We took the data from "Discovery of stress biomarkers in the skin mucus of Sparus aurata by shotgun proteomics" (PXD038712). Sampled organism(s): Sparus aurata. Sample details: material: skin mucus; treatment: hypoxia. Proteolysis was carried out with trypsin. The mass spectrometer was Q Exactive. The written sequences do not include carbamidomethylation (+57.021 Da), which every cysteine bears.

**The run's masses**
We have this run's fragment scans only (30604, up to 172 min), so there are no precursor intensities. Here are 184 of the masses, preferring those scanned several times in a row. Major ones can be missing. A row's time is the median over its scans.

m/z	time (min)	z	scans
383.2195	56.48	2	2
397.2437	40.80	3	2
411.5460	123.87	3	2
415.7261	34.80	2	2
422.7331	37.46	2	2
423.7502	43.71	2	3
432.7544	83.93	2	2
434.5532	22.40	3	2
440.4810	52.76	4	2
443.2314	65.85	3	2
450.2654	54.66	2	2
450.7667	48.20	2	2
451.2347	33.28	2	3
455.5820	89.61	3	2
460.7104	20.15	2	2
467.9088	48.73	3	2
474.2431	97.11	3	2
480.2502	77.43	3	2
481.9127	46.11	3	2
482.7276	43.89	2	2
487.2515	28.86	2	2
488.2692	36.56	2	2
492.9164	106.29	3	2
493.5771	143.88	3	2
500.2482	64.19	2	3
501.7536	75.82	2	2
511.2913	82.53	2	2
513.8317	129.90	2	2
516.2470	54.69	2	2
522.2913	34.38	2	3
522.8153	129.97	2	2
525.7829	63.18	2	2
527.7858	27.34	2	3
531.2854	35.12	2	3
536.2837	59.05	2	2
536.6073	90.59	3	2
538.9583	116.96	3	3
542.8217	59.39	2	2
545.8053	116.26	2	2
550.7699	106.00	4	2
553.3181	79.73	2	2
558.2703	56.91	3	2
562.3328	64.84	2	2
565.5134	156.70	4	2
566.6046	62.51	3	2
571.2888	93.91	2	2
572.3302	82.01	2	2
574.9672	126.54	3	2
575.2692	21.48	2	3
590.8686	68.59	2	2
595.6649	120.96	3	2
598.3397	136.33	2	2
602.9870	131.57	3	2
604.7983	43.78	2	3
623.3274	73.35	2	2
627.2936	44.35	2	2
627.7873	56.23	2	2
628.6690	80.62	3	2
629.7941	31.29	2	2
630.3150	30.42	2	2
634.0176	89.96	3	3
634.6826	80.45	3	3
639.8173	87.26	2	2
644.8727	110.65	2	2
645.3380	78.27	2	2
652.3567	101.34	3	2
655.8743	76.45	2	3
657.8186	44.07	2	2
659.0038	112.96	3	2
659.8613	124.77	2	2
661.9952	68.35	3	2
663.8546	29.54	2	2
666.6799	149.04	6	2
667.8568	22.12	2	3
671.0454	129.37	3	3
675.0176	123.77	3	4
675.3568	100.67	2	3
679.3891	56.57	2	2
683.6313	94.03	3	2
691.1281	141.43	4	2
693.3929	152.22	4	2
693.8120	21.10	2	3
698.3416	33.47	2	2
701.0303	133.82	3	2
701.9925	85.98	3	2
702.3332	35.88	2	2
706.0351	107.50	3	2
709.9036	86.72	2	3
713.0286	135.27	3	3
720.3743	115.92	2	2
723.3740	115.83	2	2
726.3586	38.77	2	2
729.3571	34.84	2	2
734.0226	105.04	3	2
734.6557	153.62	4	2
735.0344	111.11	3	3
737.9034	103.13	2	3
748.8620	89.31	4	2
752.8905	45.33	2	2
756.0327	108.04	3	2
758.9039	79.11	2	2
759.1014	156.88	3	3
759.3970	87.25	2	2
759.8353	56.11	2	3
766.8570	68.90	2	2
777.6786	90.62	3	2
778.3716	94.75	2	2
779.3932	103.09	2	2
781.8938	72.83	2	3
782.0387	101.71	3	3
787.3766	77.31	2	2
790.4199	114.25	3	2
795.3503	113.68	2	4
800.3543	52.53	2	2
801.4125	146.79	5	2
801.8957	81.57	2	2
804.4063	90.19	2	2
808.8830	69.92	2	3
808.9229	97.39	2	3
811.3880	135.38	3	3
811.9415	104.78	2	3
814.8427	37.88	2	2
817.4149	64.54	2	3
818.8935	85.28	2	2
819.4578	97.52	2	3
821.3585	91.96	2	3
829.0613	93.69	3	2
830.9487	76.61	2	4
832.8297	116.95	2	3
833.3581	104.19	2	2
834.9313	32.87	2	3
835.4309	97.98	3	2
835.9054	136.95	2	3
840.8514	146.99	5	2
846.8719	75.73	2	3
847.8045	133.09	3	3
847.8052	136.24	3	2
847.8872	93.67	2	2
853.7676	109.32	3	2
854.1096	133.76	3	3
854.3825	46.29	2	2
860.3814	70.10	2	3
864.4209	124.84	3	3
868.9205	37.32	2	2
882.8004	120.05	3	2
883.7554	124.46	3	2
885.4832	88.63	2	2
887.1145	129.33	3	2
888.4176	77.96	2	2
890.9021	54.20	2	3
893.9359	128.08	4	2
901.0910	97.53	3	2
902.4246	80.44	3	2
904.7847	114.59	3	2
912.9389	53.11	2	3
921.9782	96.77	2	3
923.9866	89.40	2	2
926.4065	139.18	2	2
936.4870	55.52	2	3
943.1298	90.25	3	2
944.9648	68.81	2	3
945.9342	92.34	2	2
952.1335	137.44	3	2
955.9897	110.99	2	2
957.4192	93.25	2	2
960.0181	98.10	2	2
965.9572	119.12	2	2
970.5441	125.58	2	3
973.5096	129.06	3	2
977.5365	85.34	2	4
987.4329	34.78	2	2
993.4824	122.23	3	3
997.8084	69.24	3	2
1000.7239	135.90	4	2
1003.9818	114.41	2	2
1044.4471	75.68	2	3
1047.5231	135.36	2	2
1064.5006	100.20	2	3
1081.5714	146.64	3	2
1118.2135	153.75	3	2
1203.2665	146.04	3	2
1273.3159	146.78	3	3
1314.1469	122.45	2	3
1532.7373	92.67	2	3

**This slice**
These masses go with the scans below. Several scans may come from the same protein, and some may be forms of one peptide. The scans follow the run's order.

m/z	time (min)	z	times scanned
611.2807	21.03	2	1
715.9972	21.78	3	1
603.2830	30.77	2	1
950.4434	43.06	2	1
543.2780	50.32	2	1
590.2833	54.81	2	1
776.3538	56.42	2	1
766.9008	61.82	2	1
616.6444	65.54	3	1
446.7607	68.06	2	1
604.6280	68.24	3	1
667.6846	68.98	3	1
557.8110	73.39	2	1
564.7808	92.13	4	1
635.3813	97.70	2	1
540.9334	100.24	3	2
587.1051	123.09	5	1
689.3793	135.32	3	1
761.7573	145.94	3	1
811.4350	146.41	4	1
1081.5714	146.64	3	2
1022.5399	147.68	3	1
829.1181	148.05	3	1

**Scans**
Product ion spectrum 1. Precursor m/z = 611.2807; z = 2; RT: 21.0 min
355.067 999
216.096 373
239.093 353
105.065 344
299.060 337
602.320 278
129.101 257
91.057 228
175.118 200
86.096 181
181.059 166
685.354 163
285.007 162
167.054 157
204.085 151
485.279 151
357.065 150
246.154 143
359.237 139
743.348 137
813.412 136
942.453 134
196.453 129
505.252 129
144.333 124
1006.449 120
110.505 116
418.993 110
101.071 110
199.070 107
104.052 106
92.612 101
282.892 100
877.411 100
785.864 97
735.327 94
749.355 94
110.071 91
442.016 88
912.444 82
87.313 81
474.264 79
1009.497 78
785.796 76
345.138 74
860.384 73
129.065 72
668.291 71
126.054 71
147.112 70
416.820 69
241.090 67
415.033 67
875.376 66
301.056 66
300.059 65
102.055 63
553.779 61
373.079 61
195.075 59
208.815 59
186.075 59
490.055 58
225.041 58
Ion assignments: {"y1": 175.118, "y2": 246.154, "y3": 359.237, "y4": 474.264, "y6": 602.320, "y7": 749.355, "y8": 877.411, "y9": 1006.449, "b2": 216.096, "b3": 345.138, "y7-CH4SO": 685.354, "y8-CH4SO": 813.412, "y8-NH3": 860.384, "y9-CH4SO": 942.453, "b2-NH3": 199.070, "immonium L/I": 86.096, "immonium Q": 101.071, "immonium E": 102.055, "immonium M": 104.052}
Candidate peptides:
  SQEQM(ox)GADIAR	high
From: DNA replication licensing factor MCM3 (MCM3, A0A671WTF9)

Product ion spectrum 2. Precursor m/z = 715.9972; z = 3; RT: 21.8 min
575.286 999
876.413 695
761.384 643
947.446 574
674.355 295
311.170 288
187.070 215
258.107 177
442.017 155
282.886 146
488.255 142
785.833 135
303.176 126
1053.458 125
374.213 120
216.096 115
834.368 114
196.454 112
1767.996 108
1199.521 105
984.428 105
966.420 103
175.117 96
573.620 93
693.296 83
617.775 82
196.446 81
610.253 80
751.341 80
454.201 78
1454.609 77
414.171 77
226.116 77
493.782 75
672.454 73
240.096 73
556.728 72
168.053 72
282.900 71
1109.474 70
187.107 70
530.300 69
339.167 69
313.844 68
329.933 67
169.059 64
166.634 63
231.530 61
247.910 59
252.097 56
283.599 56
Ion assignments: {"y1": 175.117, "y2": 303.176, "y3": 374.213, "y4": 488.255, "y5": 575.286, "y6": 674.355, "y7": 761.384, "y8": 876.413, "y9": 947.446, "b2": 187.070, "b3": 258.107, "b10": 984.428, "b12": 1199.521, "b14(2+)": 693.296, "b2-H2O": 169.059, "b3-H2O": 240.096, "b4-H2O": 339.167, "b10-H2O": 966.420, "b11-H2O": 1053.458, "b15-H2O": 1454.609, "int(VS)": 187.107, "int(TN)": 216.096, "int(HTTN)": 454.201}
Candidate peptides:
  EGAVSSHTTNSQADSVSNAQR	high
From: Si:dkeyp-115e12.6 (si:dkeyp-115e12.6, A0A671XIH2)

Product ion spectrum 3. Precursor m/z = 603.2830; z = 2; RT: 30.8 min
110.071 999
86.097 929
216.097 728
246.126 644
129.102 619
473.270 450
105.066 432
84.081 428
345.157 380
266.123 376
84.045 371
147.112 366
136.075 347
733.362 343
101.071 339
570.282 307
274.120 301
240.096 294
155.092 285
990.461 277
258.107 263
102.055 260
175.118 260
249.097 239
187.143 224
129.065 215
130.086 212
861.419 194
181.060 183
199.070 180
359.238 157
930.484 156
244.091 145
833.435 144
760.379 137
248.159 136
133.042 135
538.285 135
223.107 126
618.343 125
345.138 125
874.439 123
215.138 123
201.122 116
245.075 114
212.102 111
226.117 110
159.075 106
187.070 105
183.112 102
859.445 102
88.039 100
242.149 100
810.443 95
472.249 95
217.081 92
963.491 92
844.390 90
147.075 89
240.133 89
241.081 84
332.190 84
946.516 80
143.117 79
Against scan 1, this peptide measures about 16.00 Da lighter. Recurring here: scan 1's b2, b3, y1 and y3. Moved by the same mass: that scan's y7 to 733.362, y8 to 861.419, y9 to 990.461.
Ion assignments: {"y1": 175.118, "y3": 359.238, "y7": 733.362, "y8": 861.419, "y9": 990.461, "b2": 216.097, "b3": 345.138, "y8-NH3": 844.390, "b2-NH3": 199.070, "int(GAD)": 244.091, "immonium E-H2O": 84.045, "immonium L/I": 86.097, "immonium D": 88.039, "immonium Q": 101.071, "immonium E": 102.055}
Candidate peptides:
  SQEQMGADIAR	high
From: DNA replication licensing factor MCM3 (MCM3, A0A671WTF9)

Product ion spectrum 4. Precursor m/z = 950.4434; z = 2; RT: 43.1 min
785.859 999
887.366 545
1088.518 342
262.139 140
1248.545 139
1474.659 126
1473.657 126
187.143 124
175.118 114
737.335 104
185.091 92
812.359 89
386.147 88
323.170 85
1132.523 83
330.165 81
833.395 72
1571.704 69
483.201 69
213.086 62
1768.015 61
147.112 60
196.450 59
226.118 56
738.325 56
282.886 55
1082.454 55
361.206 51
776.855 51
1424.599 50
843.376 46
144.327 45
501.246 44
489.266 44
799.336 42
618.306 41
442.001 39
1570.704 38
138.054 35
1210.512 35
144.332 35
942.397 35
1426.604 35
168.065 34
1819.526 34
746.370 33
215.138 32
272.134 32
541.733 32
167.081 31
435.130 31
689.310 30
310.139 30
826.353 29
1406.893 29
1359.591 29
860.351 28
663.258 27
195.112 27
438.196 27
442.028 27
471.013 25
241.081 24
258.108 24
Ion assignments: {"y1": 147.112, "y2": 262.139, "y3": 361.206, "y4": 489.266, "y5": 618.306, "y6": 746.370, "y7": 833.395, "y10": 1088.518, "y11": 1248.545, "y13": 1473.657, "y13(2+)": 737.335, "y14": 1570.704, "y14(2+)": 785.859, "y15(2+)": 843.376, "b2": 215.138, "b3": 330.165, "b7": 812.359, "y12-NH3": 1359.591, "y14-H2O(2+)": 776.855, "a2": 187.143, "int(PS-H2O)": 167.081, "int(PS)": 185.091, "int(PP)": 195.112, "int(DP)": 213.086, "int(PQ)": 226.118, "int(QE)": 258.108, "int(DPP)": 310.139, "int(PPQ)": 323.170, "int(PQC)": 386.147, "int(DPPQ)": 438.196, "int(PPQC)": 483.201, "y13+i": 1474.659, "y14+i": 1571.704}
Candidate peptides:
  TLDPPQCPSASQEQVDK	high
From: DNA helicase (XRCC6, A0A671TZ73)

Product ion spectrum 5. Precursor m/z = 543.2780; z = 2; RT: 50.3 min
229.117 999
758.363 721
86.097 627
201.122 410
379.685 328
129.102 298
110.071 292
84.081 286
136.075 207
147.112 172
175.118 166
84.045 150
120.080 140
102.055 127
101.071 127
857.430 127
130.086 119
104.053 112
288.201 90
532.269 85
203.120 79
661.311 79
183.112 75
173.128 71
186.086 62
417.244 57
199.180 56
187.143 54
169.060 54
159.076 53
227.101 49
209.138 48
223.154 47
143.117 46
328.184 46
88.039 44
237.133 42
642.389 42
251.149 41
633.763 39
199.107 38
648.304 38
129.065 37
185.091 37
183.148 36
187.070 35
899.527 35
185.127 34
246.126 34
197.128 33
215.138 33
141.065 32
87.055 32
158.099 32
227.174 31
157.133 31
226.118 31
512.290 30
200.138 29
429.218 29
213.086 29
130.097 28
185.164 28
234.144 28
Ion assignments: {"y1": 175.118, "y2": 288.201, "y3": 417.244, "y4": 532.269, "y5": 661.311, "y6": 758.363, "y6(2+)": 379.685, "y7": 857.430, "y7(2+)": 429.218, "b2": 229.117, "b3": 328.184, "a2": 201.122, "int(VP)": 197.128, "int(PE-CO)": 199.107, "int(PE)": 227.101, "immonium E-H2O": 84.045, "immonium L/I": 86.097, "immonium D": 88.039, "immonium E": 102.055}
Candidate peptides:
  VEVPEDELR	high
From: DNA helicase (XRCC6, A0A671TZ73)

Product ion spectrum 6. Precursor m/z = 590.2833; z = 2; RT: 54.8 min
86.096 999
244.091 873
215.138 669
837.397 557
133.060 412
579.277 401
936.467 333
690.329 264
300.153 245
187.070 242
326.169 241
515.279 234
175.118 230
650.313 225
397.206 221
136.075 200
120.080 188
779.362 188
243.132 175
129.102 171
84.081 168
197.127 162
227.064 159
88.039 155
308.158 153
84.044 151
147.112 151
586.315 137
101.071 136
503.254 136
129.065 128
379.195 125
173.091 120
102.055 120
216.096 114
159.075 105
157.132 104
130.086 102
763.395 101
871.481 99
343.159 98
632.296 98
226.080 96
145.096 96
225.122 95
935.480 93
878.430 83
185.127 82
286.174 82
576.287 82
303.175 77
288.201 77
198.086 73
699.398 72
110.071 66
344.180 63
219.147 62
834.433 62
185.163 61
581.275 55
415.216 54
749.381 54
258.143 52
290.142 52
Ion assignments: {"y1": 175.118, "y2": 303.175, "y4": 576.287, "y5": 690.329, "y6": 837.397, "y7": 936.467, "b2": 244.091, "b3": 343.159, "b2-H2O": 226.080, "b2-NH3": 227.064, "a1": 88.039, "a2": 216.096, "precursor-H2O(2+)": 581.275, "immonium Q-NH3": 84.044, "immonium L/I": 86.096, "immonium Q": 101.071, "immonium F": 120.080}
Candidate peptides:
  DQVFNCIQR	high
From: Glutathione S-transferase 3, mitochondrial (mgst3b, A0A671WL80)
Apparently also in the isolation window: EITALAPSTM(ox)K (2+), giving y1 147.112, b2 243.132, b3 344.180, b4 415.216, y5 579.277, y6 650.313, y7 763.395, y8 834.433, y9 935.480

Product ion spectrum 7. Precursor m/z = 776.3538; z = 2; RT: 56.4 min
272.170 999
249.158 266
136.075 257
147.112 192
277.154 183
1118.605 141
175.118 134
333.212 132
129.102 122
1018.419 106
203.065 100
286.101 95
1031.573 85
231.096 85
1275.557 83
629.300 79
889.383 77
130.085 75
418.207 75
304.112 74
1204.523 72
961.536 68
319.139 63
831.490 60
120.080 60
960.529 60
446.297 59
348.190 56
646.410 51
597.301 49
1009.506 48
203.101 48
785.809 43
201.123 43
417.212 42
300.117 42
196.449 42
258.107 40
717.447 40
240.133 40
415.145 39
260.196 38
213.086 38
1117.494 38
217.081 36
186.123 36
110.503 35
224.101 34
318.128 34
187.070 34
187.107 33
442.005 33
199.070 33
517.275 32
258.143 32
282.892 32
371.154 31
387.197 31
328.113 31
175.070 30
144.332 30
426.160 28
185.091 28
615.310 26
Ion assignments: {"y1": 175.118, "y2": 272.170, "y3": 387.197, "y5": 615.310, "y7": 889.383, "y8": 1018.419, "y9": 1117.494, "y10": 1204.523, "y11": 1275.557, "b2": 277.154, "b3": 348.190, "y5-H2O": 597.301, "b4-H2O": 417.212, "a2": 249.158, "int(DP-CO)": 185.091, "int(SV)": 187.107, "int(DP)": 213.086, "int(ASV-H2O)": 240.133, "int(ASV)": 258.143, "immonium Y": 136.075}
Candidate peptides:
  LYASVENCEVDPR	fairly high
From: RAS protein activator like 3 (rasal3, A0A671TG21)

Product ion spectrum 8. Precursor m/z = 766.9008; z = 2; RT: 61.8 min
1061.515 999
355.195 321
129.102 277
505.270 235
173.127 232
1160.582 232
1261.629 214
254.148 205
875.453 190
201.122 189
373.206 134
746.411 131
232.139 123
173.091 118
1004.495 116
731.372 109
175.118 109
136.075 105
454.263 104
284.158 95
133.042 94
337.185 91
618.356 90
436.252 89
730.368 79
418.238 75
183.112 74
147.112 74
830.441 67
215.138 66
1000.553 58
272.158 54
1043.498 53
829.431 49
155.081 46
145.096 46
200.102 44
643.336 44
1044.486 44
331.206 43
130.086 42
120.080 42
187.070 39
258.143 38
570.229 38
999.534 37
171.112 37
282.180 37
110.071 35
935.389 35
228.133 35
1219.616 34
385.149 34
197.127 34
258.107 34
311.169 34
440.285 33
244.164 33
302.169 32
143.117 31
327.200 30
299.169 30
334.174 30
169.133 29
Ion assignments: {"y1": 175.118, "y2": 232.139, "y3": 331.206, "y4": 418.238, "y5": 505.270, "y6": 618.356, "y7": 746.411, "y8": 875.453, "y9": 1004.495, "y10": 1061.515, "y11": 1160.582, "y12": 1261.629, "y14(2+)": 731.372, "b2": 173.091, "b3": 272.158, "b4": 373.206, "y10-H2O": 1043.498, "y10-NH3": 1044.486, "b2-H2O": 155.081, "b3-H2O": 254.148, "b4-H2O": 355.195, "b5-H2O": 454.263, "a2": 145.096, "a3": 244.164, "int(TV-CO)": 173.127, "int(TV-H2O)": 183.112, "int(GE)": 187.070, "int(TV)": 201.122, "int(EQ)": 258.107, "int(TVG)": 258.143, "int(TVT-H2O)": 284.158, "int(TVT)": 302.169}
Candidate peptides:
  ATVTVGEEQISSVGR	high
From: D-aminoacyl-tRNA deacylase (DTD1, A0A671UJV4)

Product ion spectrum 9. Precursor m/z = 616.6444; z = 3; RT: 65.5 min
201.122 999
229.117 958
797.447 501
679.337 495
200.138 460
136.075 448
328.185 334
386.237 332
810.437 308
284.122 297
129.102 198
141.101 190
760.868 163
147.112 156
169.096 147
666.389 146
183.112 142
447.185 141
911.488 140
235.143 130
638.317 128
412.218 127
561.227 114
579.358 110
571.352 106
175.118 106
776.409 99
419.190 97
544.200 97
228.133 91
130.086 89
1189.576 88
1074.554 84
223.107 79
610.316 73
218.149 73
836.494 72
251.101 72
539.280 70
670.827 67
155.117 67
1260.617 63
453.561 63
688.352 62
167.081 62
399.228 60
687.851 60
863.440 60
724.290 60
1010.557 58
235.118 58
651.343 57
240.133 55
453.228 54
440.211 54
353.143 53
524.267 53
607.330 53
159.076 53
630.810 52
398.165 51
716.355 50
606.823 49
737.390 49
Ion assignments: {"y1": 147.112, "y2": 218.149, "y4": 386.237, "y6": 571.352, "y8": 797.447, "y8(2+)": 399.228, "y9": 911.488, "y10": 1074.554, "y11": 1189.576, "y12": 1260.617, "y12(2+)": 630.810, "y13(2+)": 679.337, "y14(2+)": 760.868, "b2": 229.117, "b3": 328.185, "y1-H2O": 129.102, "y1-NH3": 130.086, "y2-H2O": 200.138, "y13-NH3(2+)": 670.827, "a2": 201.122, "int(PA-CO)": 141.101, "int(PA)": 169.096, "int(PAA)": 240.133, "int(PAD)": 284.122, "int(NPEG)": 398.165, "int(PEGK)": 412.218, "int(YPAD)": 447.185, "int(PADYN)": 561.227, "immonium Y": 136.075}
Candidate peptides:
  DLVYPADYNPEGKPAAK	high
From: DNA helicase (XRCC6, A0A671TZ73)

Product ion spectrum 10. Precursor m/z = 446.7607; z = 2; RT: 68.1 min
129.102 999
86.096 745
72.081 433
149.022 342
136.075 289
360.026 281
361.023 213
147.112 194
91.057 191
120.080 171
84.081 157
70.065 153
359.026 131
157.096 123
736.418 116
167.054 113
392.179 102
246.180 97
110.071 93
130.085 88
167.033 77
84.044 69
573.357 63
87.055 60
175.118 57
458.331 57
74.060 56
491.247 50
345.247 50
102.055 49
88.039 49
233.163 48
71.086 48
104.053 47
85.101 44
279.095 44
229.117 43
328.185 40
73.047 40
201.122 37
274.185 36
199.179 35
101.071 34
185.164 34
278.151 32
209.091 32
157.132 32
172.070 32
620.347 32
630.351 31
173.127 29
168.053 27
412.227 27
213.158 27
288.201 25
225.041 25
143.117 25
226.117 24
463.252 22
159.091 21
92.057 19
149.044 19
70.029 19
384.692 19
Ion assignments: {"y1": 147.112, "y2": 246.180, "y3": 345.247, "y4": 458.331, "y5": 573.357, "y6": 736.418, "b2": 157.096, "y1-NH3": 130.085, "a2": 129.102, "int(IV-CO)": 185.164, "int(DI-CO)": 201.122, "int(IV)": 213.158, "int(DI)": 229.117, "int(YD)": 279.095, "int(DIV)": 328.185, "int(YDI)": 392.179, "int(VYDI)": 491.247, "immonium V": 72.081, "immonium K-NH3": 84.081, "immonium L/I": 86.096, "immonium D": 88.039, "immonium Y": 136.075}
Candidate peptides:
  GVYDIVVK	high
From: cAMP-dependent protein kinase type II-alpha regulatory subunit (PRKAR2A, A0A671YT49)

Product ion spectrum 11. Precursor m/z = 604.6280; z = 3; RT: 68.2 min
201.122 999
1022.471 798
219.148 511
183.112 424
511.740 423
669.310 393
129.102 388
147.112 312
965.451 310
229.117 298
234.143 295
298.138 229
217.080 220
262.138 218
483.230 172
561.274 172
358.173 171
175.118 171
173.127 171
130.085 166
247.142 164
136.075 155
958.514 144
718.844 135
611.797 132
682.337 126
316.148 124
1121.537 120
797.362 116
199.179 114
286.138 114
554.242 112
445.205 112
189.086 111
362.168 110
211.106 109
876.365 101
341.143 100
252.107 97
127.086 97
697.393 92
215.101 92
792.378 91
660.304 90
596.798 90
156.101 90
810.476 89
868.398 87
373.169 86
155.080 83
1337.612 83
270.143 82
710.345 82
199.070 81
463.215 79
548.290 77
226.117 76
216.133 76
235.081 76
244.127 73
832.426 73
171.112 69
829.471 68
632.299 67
Ion assignments: {"y1": 147.112, "y2": 262.138, "y4": 554.242, "y5": 682.337, "y6": 797.362, "y7": 868.398, "y8": 965.451, "y8(2+)": 483.230, "y9": 1022.471, "y9(2+)": 511.740, "y10": 1121.537, "y10(2+)": 561.274, "y11(2+)": 611.797, "y12": 1337.612, "y12(2+)": 669.310, "y13(2+)": 718.844, "y14(2+)": 792.378, "b2": 229.117, "y1-H2O": 129.102, "y1-NH3": 130.085, "y2-H2O": 244.127, "y3-H2O": 373.169, "y12-H2O(2+)": 660.304, "b2-H2O": 211.106, "b3-H2O": 358.173, "a2": 201.122, "int(GP-CO)": 127.086, "int(GP)": 155.080, "int(DT-CO)": 189.086, "int(DT-H2O)": 199.070, "int(VD)": 215.101, "int(DT)": 217.080, "int(VF-CO)": 219.148, "int(GPA)": 226.117, "int(VF)": 247.142, "int(VDT-H2O)": 298.138, "int(VDT)": 316.148, "int(GPAD)": 341.143, "int(FVD)": 362.168, "int(FVDT)": 463.215, "immonium Y": 136.075}
Candidate peptides:
  EVFVDTVGPADKYEDK	high
From: Ribonuclease (RNASEH2A, A0A671YHT2)

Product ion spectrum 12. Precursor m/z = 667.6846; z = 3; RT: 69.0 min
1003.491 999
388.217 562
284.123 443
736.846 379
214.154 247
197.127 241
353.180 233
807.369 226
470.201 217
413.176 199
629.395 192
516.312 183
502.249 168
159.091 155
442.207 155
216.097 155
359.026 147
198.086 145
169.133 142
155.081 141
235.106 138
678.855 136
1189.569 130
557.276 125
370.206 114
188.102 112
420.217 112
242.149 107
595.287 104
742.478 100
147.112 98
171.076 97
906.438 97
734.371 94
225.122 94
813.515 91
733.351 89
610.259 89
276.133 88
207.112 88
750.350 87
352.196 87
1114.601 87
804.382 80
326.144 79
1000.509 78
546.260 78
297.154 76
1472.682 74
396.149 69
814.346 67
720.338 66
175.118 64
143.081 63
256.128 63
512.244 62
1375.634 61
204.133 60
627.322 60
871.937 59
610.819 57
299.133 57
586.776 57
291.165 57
Ion assignments: {"y1": 147.112, "y2": 204.133, "y3": 291.165, "y4": 388.217, "y5": 516.312, "y6": 629.395, "y7": 742.478, "y8": 813.515, "y11": 1114.601, "y14(2+)": 678.855, "b2": 242.149, "b3": 370.206, "y15-NH3(2+)": 734.371, "y17-NH3(2+)": 871.937, "b2-NH3": 225.122, "b3-H2O": 352.196, "b3-NH3": 353.180, "b5-H2O": 627.322, "a2": 214.154}
Candidate peptides:
  QIQFQGGQGDEAILKPSGK	high
From: Osteoclast-stimulating factor 1 (myo1eb, A0A671UE07)

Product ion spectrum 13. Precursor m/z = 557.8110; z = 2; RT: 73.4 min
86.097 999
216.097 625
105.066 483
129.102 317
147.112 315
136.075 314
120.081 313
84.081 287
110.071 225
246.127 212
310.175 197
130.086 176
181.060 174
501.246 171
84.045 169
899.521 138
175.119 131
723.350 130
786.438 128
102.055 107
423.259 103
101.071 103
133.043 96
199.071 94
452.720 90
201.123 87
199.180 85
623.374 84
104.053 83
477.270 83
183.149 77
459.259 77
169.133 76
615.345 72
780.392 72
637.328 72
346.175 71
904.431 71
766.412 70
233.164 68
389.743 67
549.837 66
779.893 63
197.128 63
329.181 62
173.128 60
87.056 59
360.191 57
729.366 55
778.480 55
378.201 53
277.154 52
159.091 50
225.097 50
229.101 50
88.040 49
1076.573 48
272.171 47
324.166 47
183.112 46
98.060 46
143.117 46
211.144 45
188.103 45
Ion assignments: {"y1": 147.112, "y2": 310.175, "y3": 423.259, "y5": 623.374, "y6": 786.438, "y7": 899.521, "b2": 216.097, "b3": 329.181, "y1-H2O": 129.102, "y1-NH3": 130.086, "b2-NH3": 199.071, "a2": 188.103, "int(LYT-H2O)": 360.191, "int(LYT)": 378.201, "int(LYTV)": 477.270, "immonium Q-NH3": 84.045, "immonium K-NH3": 84.081, "immonium L/I": 86.097, "immonium Q": 101.071, "immonium Y": 136.075}
Candidate peptides:
  SQLYTVIYK	high
From: Delta(14)-sterol reductase LBR (LBR, A0A671X981)

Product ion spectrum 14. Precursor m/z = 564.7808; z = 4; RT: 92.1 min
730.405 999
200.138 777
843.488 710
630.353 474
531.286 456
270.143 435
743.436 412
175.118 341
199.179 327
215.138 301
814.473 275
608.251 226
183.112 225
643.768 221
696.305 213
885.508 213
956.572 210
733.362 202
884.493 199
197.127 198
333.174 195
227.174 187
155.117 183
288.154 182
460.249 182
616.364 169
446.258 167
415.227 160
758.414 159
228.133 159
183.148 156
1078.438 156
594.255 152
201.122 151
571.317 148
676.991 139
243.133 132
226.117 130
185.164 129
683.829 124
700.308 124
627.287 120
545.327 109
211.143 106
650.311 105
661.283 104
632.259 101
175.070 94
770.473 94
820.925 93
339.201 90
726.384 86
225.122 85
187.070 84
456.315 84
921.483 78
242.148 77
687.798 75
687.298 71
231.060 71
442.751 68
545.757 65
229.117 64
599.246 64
Ion assignments: {"y1": 175.118, "y4": 460.249, "y5": 531.286, "y6": 630.353, "y7": 743.436, "y8": 814.473, "y15(2+)": 820.925, "y19(3+)": 676.991, "b2": 228.133, "a2": 200.138, "int(AGI)": 242.148}
Candidate peptides:
  NIDDGTADRPYSHALVAGIDR	fairly high
From: 60S ribosomal protein L27 (RPL27, A0A671X2M2)

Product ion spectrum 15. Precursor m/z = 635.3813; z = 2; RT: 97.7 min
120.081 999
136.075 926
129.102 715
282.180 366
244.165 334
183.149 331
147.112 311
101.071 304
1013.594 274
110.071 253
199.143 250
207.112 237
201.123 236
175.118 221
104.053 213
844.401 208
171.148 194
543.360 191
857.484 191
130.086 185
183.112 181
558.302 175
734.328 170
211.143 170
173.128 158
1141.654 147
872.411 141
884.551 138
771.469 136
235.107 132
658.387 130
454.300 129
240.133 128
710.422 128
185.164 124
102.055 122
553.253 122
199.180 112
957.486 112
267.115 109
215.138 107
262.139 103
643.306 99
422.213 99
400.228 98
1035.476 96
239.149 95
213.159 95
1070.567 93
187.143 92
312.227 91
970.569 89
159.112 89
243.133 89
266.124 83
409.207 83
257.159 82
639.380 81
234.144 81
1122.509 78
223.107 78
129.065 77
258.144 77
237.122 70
Ion assignments: {"y1": 175.118, "y5": 543.360, "y6": 658.387, "y7": 771.469, "y8": 884.551, "y9": 1013.594, "y10": 1141.654, "b2": 257.159, "b2-H2O": 239.149, "b2-NH3": 240.133, "immonium Q": 101.071, "immonium E": 102.055}
Candidate peptides:
  KQELIDALIAR	fairly high
From: DNA helicase (XRCC6, A0A671TZ73)
Apparently also in the isolation window: VTVLFAGQPIPK (2+), giving y1 147.112, b2 201.123, y2 244.165, y4 454.300, y6 639.380, y7 710.422, y8 857.484, y9 970.569

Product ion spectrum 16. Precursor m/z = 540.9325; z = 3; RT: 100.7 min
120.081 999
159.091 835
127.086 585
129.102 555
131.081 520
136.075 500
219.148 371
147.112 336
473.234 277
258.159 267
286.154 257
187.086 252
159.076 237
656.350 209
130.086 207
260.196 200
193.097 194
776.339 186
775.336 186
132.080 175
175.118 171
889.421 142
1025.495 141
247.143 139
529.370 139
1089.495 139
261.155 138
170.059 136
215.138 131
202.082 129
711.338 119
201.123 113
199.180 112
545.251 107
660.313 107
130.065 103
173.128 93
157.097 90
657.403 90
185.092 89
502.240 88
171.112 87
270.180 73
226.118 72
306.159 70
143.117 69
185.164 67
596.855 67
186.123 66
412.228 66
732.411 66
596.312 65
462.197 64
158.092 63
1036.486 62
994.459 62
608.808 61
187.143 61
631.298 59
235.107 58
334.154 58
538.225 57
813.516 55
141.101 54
Ion assignments: {"y1": 147.112, "y4": 502.240, "y6": 660.313, "y7": 775.336, "y10": 1089.495, "y10(2+)": 545.251, "b2": 286.154, "y1-H2O": 129.102, "y1-NH3": 130.086, "y2-NH3": 201.123, "y6-CH4SO": 596.312, "y7-CH4SO": 711.338, "y10-CH4SO": 1025.495, "a2": 258.159, "immonium F": 120.081, "immonium W": 159.091, "y7+i": 776.339}
Candidate peptides:
  VWFVSNIDGTHM(ox)AK	fairly high
From: Glucose-6-phosphate isomerase (GPI, A0A671TGH4)

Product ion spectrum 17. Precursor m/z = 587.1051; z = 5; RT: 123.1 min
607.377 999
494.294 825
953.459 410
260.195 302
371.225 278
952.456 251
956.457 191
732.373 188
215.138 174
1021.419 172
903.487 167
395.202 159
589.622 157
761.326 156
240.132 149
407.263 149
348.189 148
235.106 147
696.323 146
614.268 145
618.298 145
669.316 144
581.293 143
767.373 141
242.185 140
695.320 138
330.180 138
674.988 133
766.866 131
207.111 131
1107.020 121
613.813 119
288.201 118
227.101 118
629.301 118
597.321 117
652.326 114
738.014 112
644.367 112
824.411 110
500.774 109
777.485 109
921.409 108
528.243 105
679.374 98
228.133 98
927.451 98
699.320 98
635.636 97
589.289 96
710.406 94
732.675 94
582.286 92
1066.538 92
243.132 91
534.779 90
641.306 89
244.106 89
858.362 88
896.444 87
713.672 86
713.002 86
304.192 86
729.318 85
Ion assignments: {"y2": 260.195, "y3": 407.263, "y4": 494.294, "y5": 607.377, "y5(2+)": 304.192, "y7": 777.485, "b2": 242.185, "b3": 371.225, "b5": 597.321, "b6": 710.406, "b9(2+)": 534.779, "b11(2+)": 613.813, "b16(3+)": 589.289, "b17(3+)": 618.298, "b21(3+)": 738.014, "int(ISF-H2O)": 330.180, "int(ISF)": 348.189, "b16(3+)+i": 589.622}
Candidate peptides:
  KIEPELKDDSAVTSHDSSTNGLISFLK	high
From: Glucose-6-phosphate isomerase (GPI, A0A671TGH4)

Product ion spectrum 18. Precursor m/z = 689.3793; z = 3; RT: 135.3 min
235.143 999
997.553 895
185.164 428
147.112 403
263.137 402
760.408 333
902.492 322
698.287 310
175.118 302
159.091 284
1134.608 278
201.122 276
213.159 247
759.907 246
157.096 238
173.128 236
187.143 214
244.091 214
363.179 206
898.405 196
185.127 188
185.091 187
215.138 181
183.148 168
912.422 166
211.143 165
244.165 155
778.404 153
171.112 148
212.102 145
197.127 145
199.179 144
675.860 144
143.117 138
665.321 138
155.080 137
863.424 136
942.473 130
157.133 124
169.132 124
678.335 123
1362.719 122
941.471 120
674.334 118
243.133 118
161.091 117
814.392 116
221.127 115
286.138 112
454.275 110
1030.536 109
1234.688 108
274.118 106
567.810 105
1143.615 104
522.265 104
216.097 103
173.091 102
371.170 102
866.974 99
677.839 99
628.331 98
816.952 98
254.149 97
Ion assignments: {"y1": 175.118, "y5": 674.334, "y8": 997.553, "y9": 1134.608, "y9(2+)": 567.810, "y11": 1362.719, "y13(2+)": 759.907, "y15(2+)": 866.974, "y16(2+)": 902.492, "b2": 263.137, "a2": 235.143, "int(GVE)": 286.138, "y13(2+)+i": 760.408}
Candidate peptides:
  YVATLGVEVHPLIFHTNR	fairly high
From: GTP-binding nuclear protein Ran (RAN, A0A671V8D0)

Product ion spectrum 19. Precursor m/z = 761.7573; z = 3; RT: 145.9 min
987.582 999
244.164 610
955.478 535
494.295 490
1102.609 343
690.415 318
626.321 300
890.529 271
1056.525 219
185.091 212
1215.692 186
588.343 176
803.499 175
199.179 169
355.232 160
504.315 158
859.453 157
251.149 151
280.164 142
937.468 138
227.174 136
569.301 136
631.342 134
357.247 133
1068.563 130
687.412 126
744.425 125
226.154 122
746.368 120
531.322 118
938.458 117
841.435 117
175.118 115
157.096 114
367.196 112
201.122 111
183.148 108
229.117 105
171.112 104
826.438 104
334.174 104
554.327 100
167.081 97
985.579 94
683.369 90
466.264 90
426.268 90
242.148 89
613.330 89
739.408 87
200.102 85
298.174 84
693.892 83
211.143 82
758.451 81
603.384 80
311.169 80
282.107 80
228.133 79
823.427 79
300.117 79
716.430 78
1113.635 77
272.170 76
Ion assignments: {"y1": 175.118, "y2": 272.170, "y5": 569.301, "y6": 626.321, "y7": 739.408, "y8": 826.438, "y9": 955.478, "y10": 1056.525, "b2": 251.149, "b7": 758.451, "b9": 985.579, "b10": 1113.635, "y9-H2O": 937.468, "y9-NH3": 938.458, "int(LPS-H2O)": 280.164, "int(LPS)": 298.174}
Candidate peptides:
  LHPLPSILNQITESLGPEAPR selected as M+1	high
From: RAS protein activator like 3 (rasal3, A0A671TG21)

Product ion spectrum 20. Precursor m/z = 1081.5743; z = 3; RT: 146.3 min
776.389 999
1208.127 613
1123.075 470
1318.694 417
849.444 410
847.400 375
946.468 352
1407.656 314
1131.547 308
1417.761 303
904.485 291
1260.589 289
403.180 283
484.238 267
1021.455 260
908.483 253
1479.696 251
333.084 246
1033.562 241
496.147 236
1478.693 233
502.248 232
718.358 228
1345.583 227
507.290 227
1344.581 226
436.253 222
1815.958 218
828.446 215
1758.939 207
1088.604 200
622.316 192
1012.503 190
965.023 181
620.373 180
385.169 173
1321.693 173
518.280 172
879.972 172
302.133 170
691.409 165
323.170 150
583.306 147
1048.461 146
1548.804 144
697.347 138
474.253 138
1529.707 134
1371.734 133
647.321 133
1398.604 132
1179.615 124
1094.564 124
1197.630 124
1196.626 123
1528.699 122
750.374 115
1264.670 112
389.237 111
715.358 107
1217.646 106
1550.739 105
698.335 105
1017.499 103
Ion assignments: {"y8": 776.389, "y9": 904.485, "y11": 1088.604, "y12": 1217.646, "y13": 1318.694, "y14": 1417.761, "y15": 1548.804, "y17": 1758.939, "y17(2+)": 879.972, "y18": 1815.958, "y18(2+)": 908.483, "y19(2+)": 965.023, "y22(2+)": 1094.564, "y23(2+)": 1123.075, "y24(2+)": 1179.615, "y25(2+)": 1208.127, "y26(2+)": 1264.670, "y27(2+)": 1321.693, "b4": 403.180, "b5": 502.248, "b7": 715.358, "b8": 828.446, "b4-H2O": 385.169, "b5-H2O": 484.238, "b6-H2O": 583.306, "b7-H2O": 697.347, "b7-NH3": 698.335, "a5": 474.253, "int(SDV)": 302.133}
Candidate peptides:
  SISDVVNIGIGGSDLGPLMVTEALKPYSAGGPK	high
From: Glucose-6-phosphate isomerase (GPI, A0A671TGH4)

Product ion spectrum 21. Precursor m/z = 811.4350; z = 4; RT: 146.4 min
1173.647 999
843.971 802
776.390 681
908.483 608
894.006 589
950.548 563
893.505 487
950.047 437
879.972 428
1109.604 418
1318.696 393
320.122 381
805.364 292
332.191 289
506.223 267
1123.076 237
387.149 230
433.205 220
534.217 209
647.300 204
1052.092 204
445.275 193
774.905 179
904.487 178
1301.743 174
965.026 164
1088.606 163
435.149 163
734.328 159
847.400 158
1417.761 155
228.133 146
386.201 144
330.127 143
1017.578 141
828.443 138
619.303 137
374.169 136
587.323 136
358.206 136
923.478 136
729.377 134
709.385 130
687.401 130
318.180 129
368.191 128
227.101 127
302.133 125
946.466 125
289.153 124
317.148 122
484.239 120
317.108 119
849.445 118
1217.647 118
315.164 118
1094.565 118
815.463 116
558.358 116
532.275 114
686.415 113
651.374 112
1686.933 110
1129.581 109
The same neutral mass as scan 20, at another charge and at about the same time. Recurring here: scan 20's y12, y13, y14, y17(2+), y18(2+), y19(2+), y22(2+) and y23(2+).
Ion assignments: {"y4": 358.206, "y8": 776.390, "y9": 904.487, "y11": 1088.606, "y12": 1217.647, "y13": 1318.696, "y14": 1417.761, "y14(2+)": 709.385, "y15(2+)": 774.905, "y17(2+)": 879.972, "y18(2+)": 908.483, "y19(2+)": 965.026, "y22(2+)": 1094.565, "y23(2+)": 1123.076, "b8": 828.443, "b5-H2O": 484.239, "int(GIG)": 228.133, "int(SDV)": 302.133, "int(IGGS)": 315.164, "int(GGSD)": 317.108}
Candidate peptides:
  SISDVVNIGIGGSDLGPLMVTEALKPYSAGGPK	fairly high
From: Glucose-6-phosphate isomerase (GPI, A0A671TGH4)
Apparently also in the isolation window: DVDGFLVGGASLKPEFIEIINAK (3+), giving b3 330.127, y3 332.191, b4 387.149, y4 445.275, b5 534.217, y5 558.358, b6 647.300, y6 687.401, y10 1173.647, y11 1301.743, y16 1686.933

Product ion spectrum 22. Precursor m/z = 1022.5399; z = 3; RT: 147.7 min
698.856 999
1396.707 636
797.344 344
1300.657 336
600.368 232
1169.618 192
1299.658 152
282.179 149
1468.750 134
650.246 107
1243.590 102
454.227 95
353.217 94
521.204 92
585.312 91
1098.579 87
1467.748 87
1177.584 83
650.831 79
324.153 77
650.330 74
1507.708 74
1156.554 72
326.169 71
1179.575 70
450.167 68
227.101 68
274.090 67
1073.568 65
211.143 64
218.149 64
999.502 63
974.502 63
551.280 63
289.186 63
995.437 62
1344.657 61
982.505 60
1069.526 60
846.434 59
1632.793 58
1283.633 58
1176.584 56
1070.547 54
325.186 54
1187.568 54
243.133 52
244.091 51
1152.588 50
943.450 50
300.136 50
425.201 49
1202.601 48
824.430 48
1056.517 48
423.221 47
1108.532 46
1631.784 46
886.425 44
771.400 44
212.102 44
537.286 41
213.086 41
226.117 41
Ion assignments: {"y2": 218.149, "y3": 289.186, "y6": 600.368, "y8": 846.434, "y9": 974.502, "y10": 1073.568, "y10(2+)": 537.286, "y11": 1202.601, "y12": 1299.658, "y12(2+)": 650.330, "y13": 1396.707, "y13(2+)": 698.856, "y14": 1467.748, "b9": 999.502, "b10": 1098.579, "b11": 1169.618, "b12": 1300.657, "b11-NH3": 1152.588, "b12-NH3": 1283.633, "int(PN)": 212.102, "int(DP)": 213.086, "int(PE)": 227.101, "int(LE)": 243.133, "int(LAP)": 282.179, "int(PPE)": 324.153, "int(PNL)": 325.186, "int(PEV)": 326.169, "int(ALAP)": 353.217, "int(PPEV)": 423.221, "int(PNLE)": 454.227, "int(PPEVQ)": 551.280, "y12(2+)+i": 650.831, "y14+i": 1468.750}
Candidate peptides:
  LIGDPNLEFVAMP(ox)ALAPPEVQMDPTLAAK selected as M+1	medium
  LIGDPNLEFVAM(ox)PALAPPEVQMDPTLAAK selected as M+1	very low
These differ only in where the modification sits.
From: GTP-binding nuclear protein Ran (RAN, A0A671V8D0)

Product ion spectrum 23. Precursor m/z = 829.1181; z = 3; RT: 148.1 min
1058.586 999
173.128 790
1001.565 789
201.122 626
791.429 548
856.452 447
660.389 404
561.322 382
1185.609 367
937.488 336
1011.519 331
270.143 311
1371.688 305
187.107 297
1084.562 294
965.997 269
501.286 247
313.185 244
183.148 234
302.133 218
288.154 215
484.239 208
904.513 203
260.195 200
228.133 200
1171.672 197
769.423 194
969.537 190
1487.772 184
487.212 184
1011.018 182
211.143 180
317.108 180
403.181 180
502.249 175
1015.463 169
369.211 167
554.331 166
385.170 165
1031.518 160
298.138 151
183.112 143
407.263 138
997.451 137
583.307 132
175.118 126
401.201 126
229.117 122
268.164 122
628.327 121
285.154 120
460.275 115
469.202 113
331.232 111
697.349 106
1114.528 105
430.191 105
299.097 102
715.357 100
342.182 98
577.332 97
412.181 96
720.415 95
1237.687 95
Ion assignments: none made
Candidate peptides: none found

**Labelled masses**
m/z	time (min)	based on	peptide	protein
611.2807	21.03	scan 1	SQEQM(ox)GADIAR	MCM3
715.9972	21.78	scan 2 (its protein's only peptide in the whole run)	EGAVSSHTTNSQADSVSNAQR	si:dkeyp-115e12.6 (rests on one peptide)
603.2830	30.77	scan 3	SQEQMGADIAR	MCM3
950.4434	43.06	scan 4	TLDPPQCPSASQEQVDK	XRCC6
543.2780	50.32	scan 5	VEVPEDELR	XRCC6
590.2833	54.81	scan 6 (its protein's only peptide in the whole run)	DQVFNCIQR	mgst3b (rests on one peptide)
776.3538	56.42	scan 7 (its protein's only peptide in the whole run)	LYASVENCEVDPR	rasal3 (rests on one peptide)
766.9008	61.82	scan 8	ATVTVGEEQISSVGR	DTD1
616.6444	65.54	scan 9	DLVYPADYNPEGKPAAK	XRCC6
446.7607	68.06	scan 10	GVYDIVVK	PRKAR2A
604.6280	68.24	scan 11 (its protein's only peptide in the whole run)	EVFVDTVGPADKYEDK	RNASEH2A (rests on one peptide)
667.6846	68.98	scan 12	QIQFQGGQGDEAILKPSGK	myo1eb
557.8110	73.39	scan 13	SQLYTVIYK	LBR
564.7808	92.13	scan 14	NIDDGTADRPYSHALVAGIDR	RPL27
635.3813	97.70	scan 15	KQELIDALIAR	XRCC6
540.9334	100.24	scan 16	VWFVSNIDGTHM(ox)AK	GPI
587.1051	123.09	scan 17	KIEPELKDDSAVTSHDSSTNGLISFLK	GPI
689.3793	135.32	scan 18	YVATLGVEVHPLIFHTNR	RAN
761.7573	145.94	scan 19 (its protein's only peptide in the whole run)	LHPLPSILNQITESLGPEAPR selected as M+1	rasal3 (rests on one peptide)
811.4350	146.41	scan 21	SISDVVNIGIGGSDLGPLMVTEALKPYSAGGPK	GPI
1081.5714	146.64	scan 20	SISDVVNIGIGGSDLGPLMVTEALKPYSAGGPK	GPI
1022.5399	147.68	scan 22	LIGDPNLEFVAMP(ox)ALAPPEVQMDPTLAAK selected as M+1 (site uncertain)	RAN
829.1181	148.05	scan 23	unknown	-

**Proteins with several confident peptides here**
- Scans 4, 5, 9 and 15: 4 peptides of DNA helicase (XRCC6, A0A671TZ73). These scans cover residues 467-483, 549-565, 581-589 and 621-631 of its 634 residues.
- Scans 7 and 19: 2 peptides of RAS protein activator like 3 (rasal3, A0A671TG21). These scans cover residues 687-699 and 881-901 of its 1173 residues.
- Scans 16, 17, 20 and 21: 3 peptides of Glucose-6-phosphate isomerase (GPI, A0A671TGH4). These scans cover residues 145-191 and 527-553 of its 557 residues.
- Scans 18 and 22: 2 peptides of GTP-binding nuclear protein Ran (RAN, A0A671V8D0). These scans cover residues 39-56 and 184-212 of its 232 residues.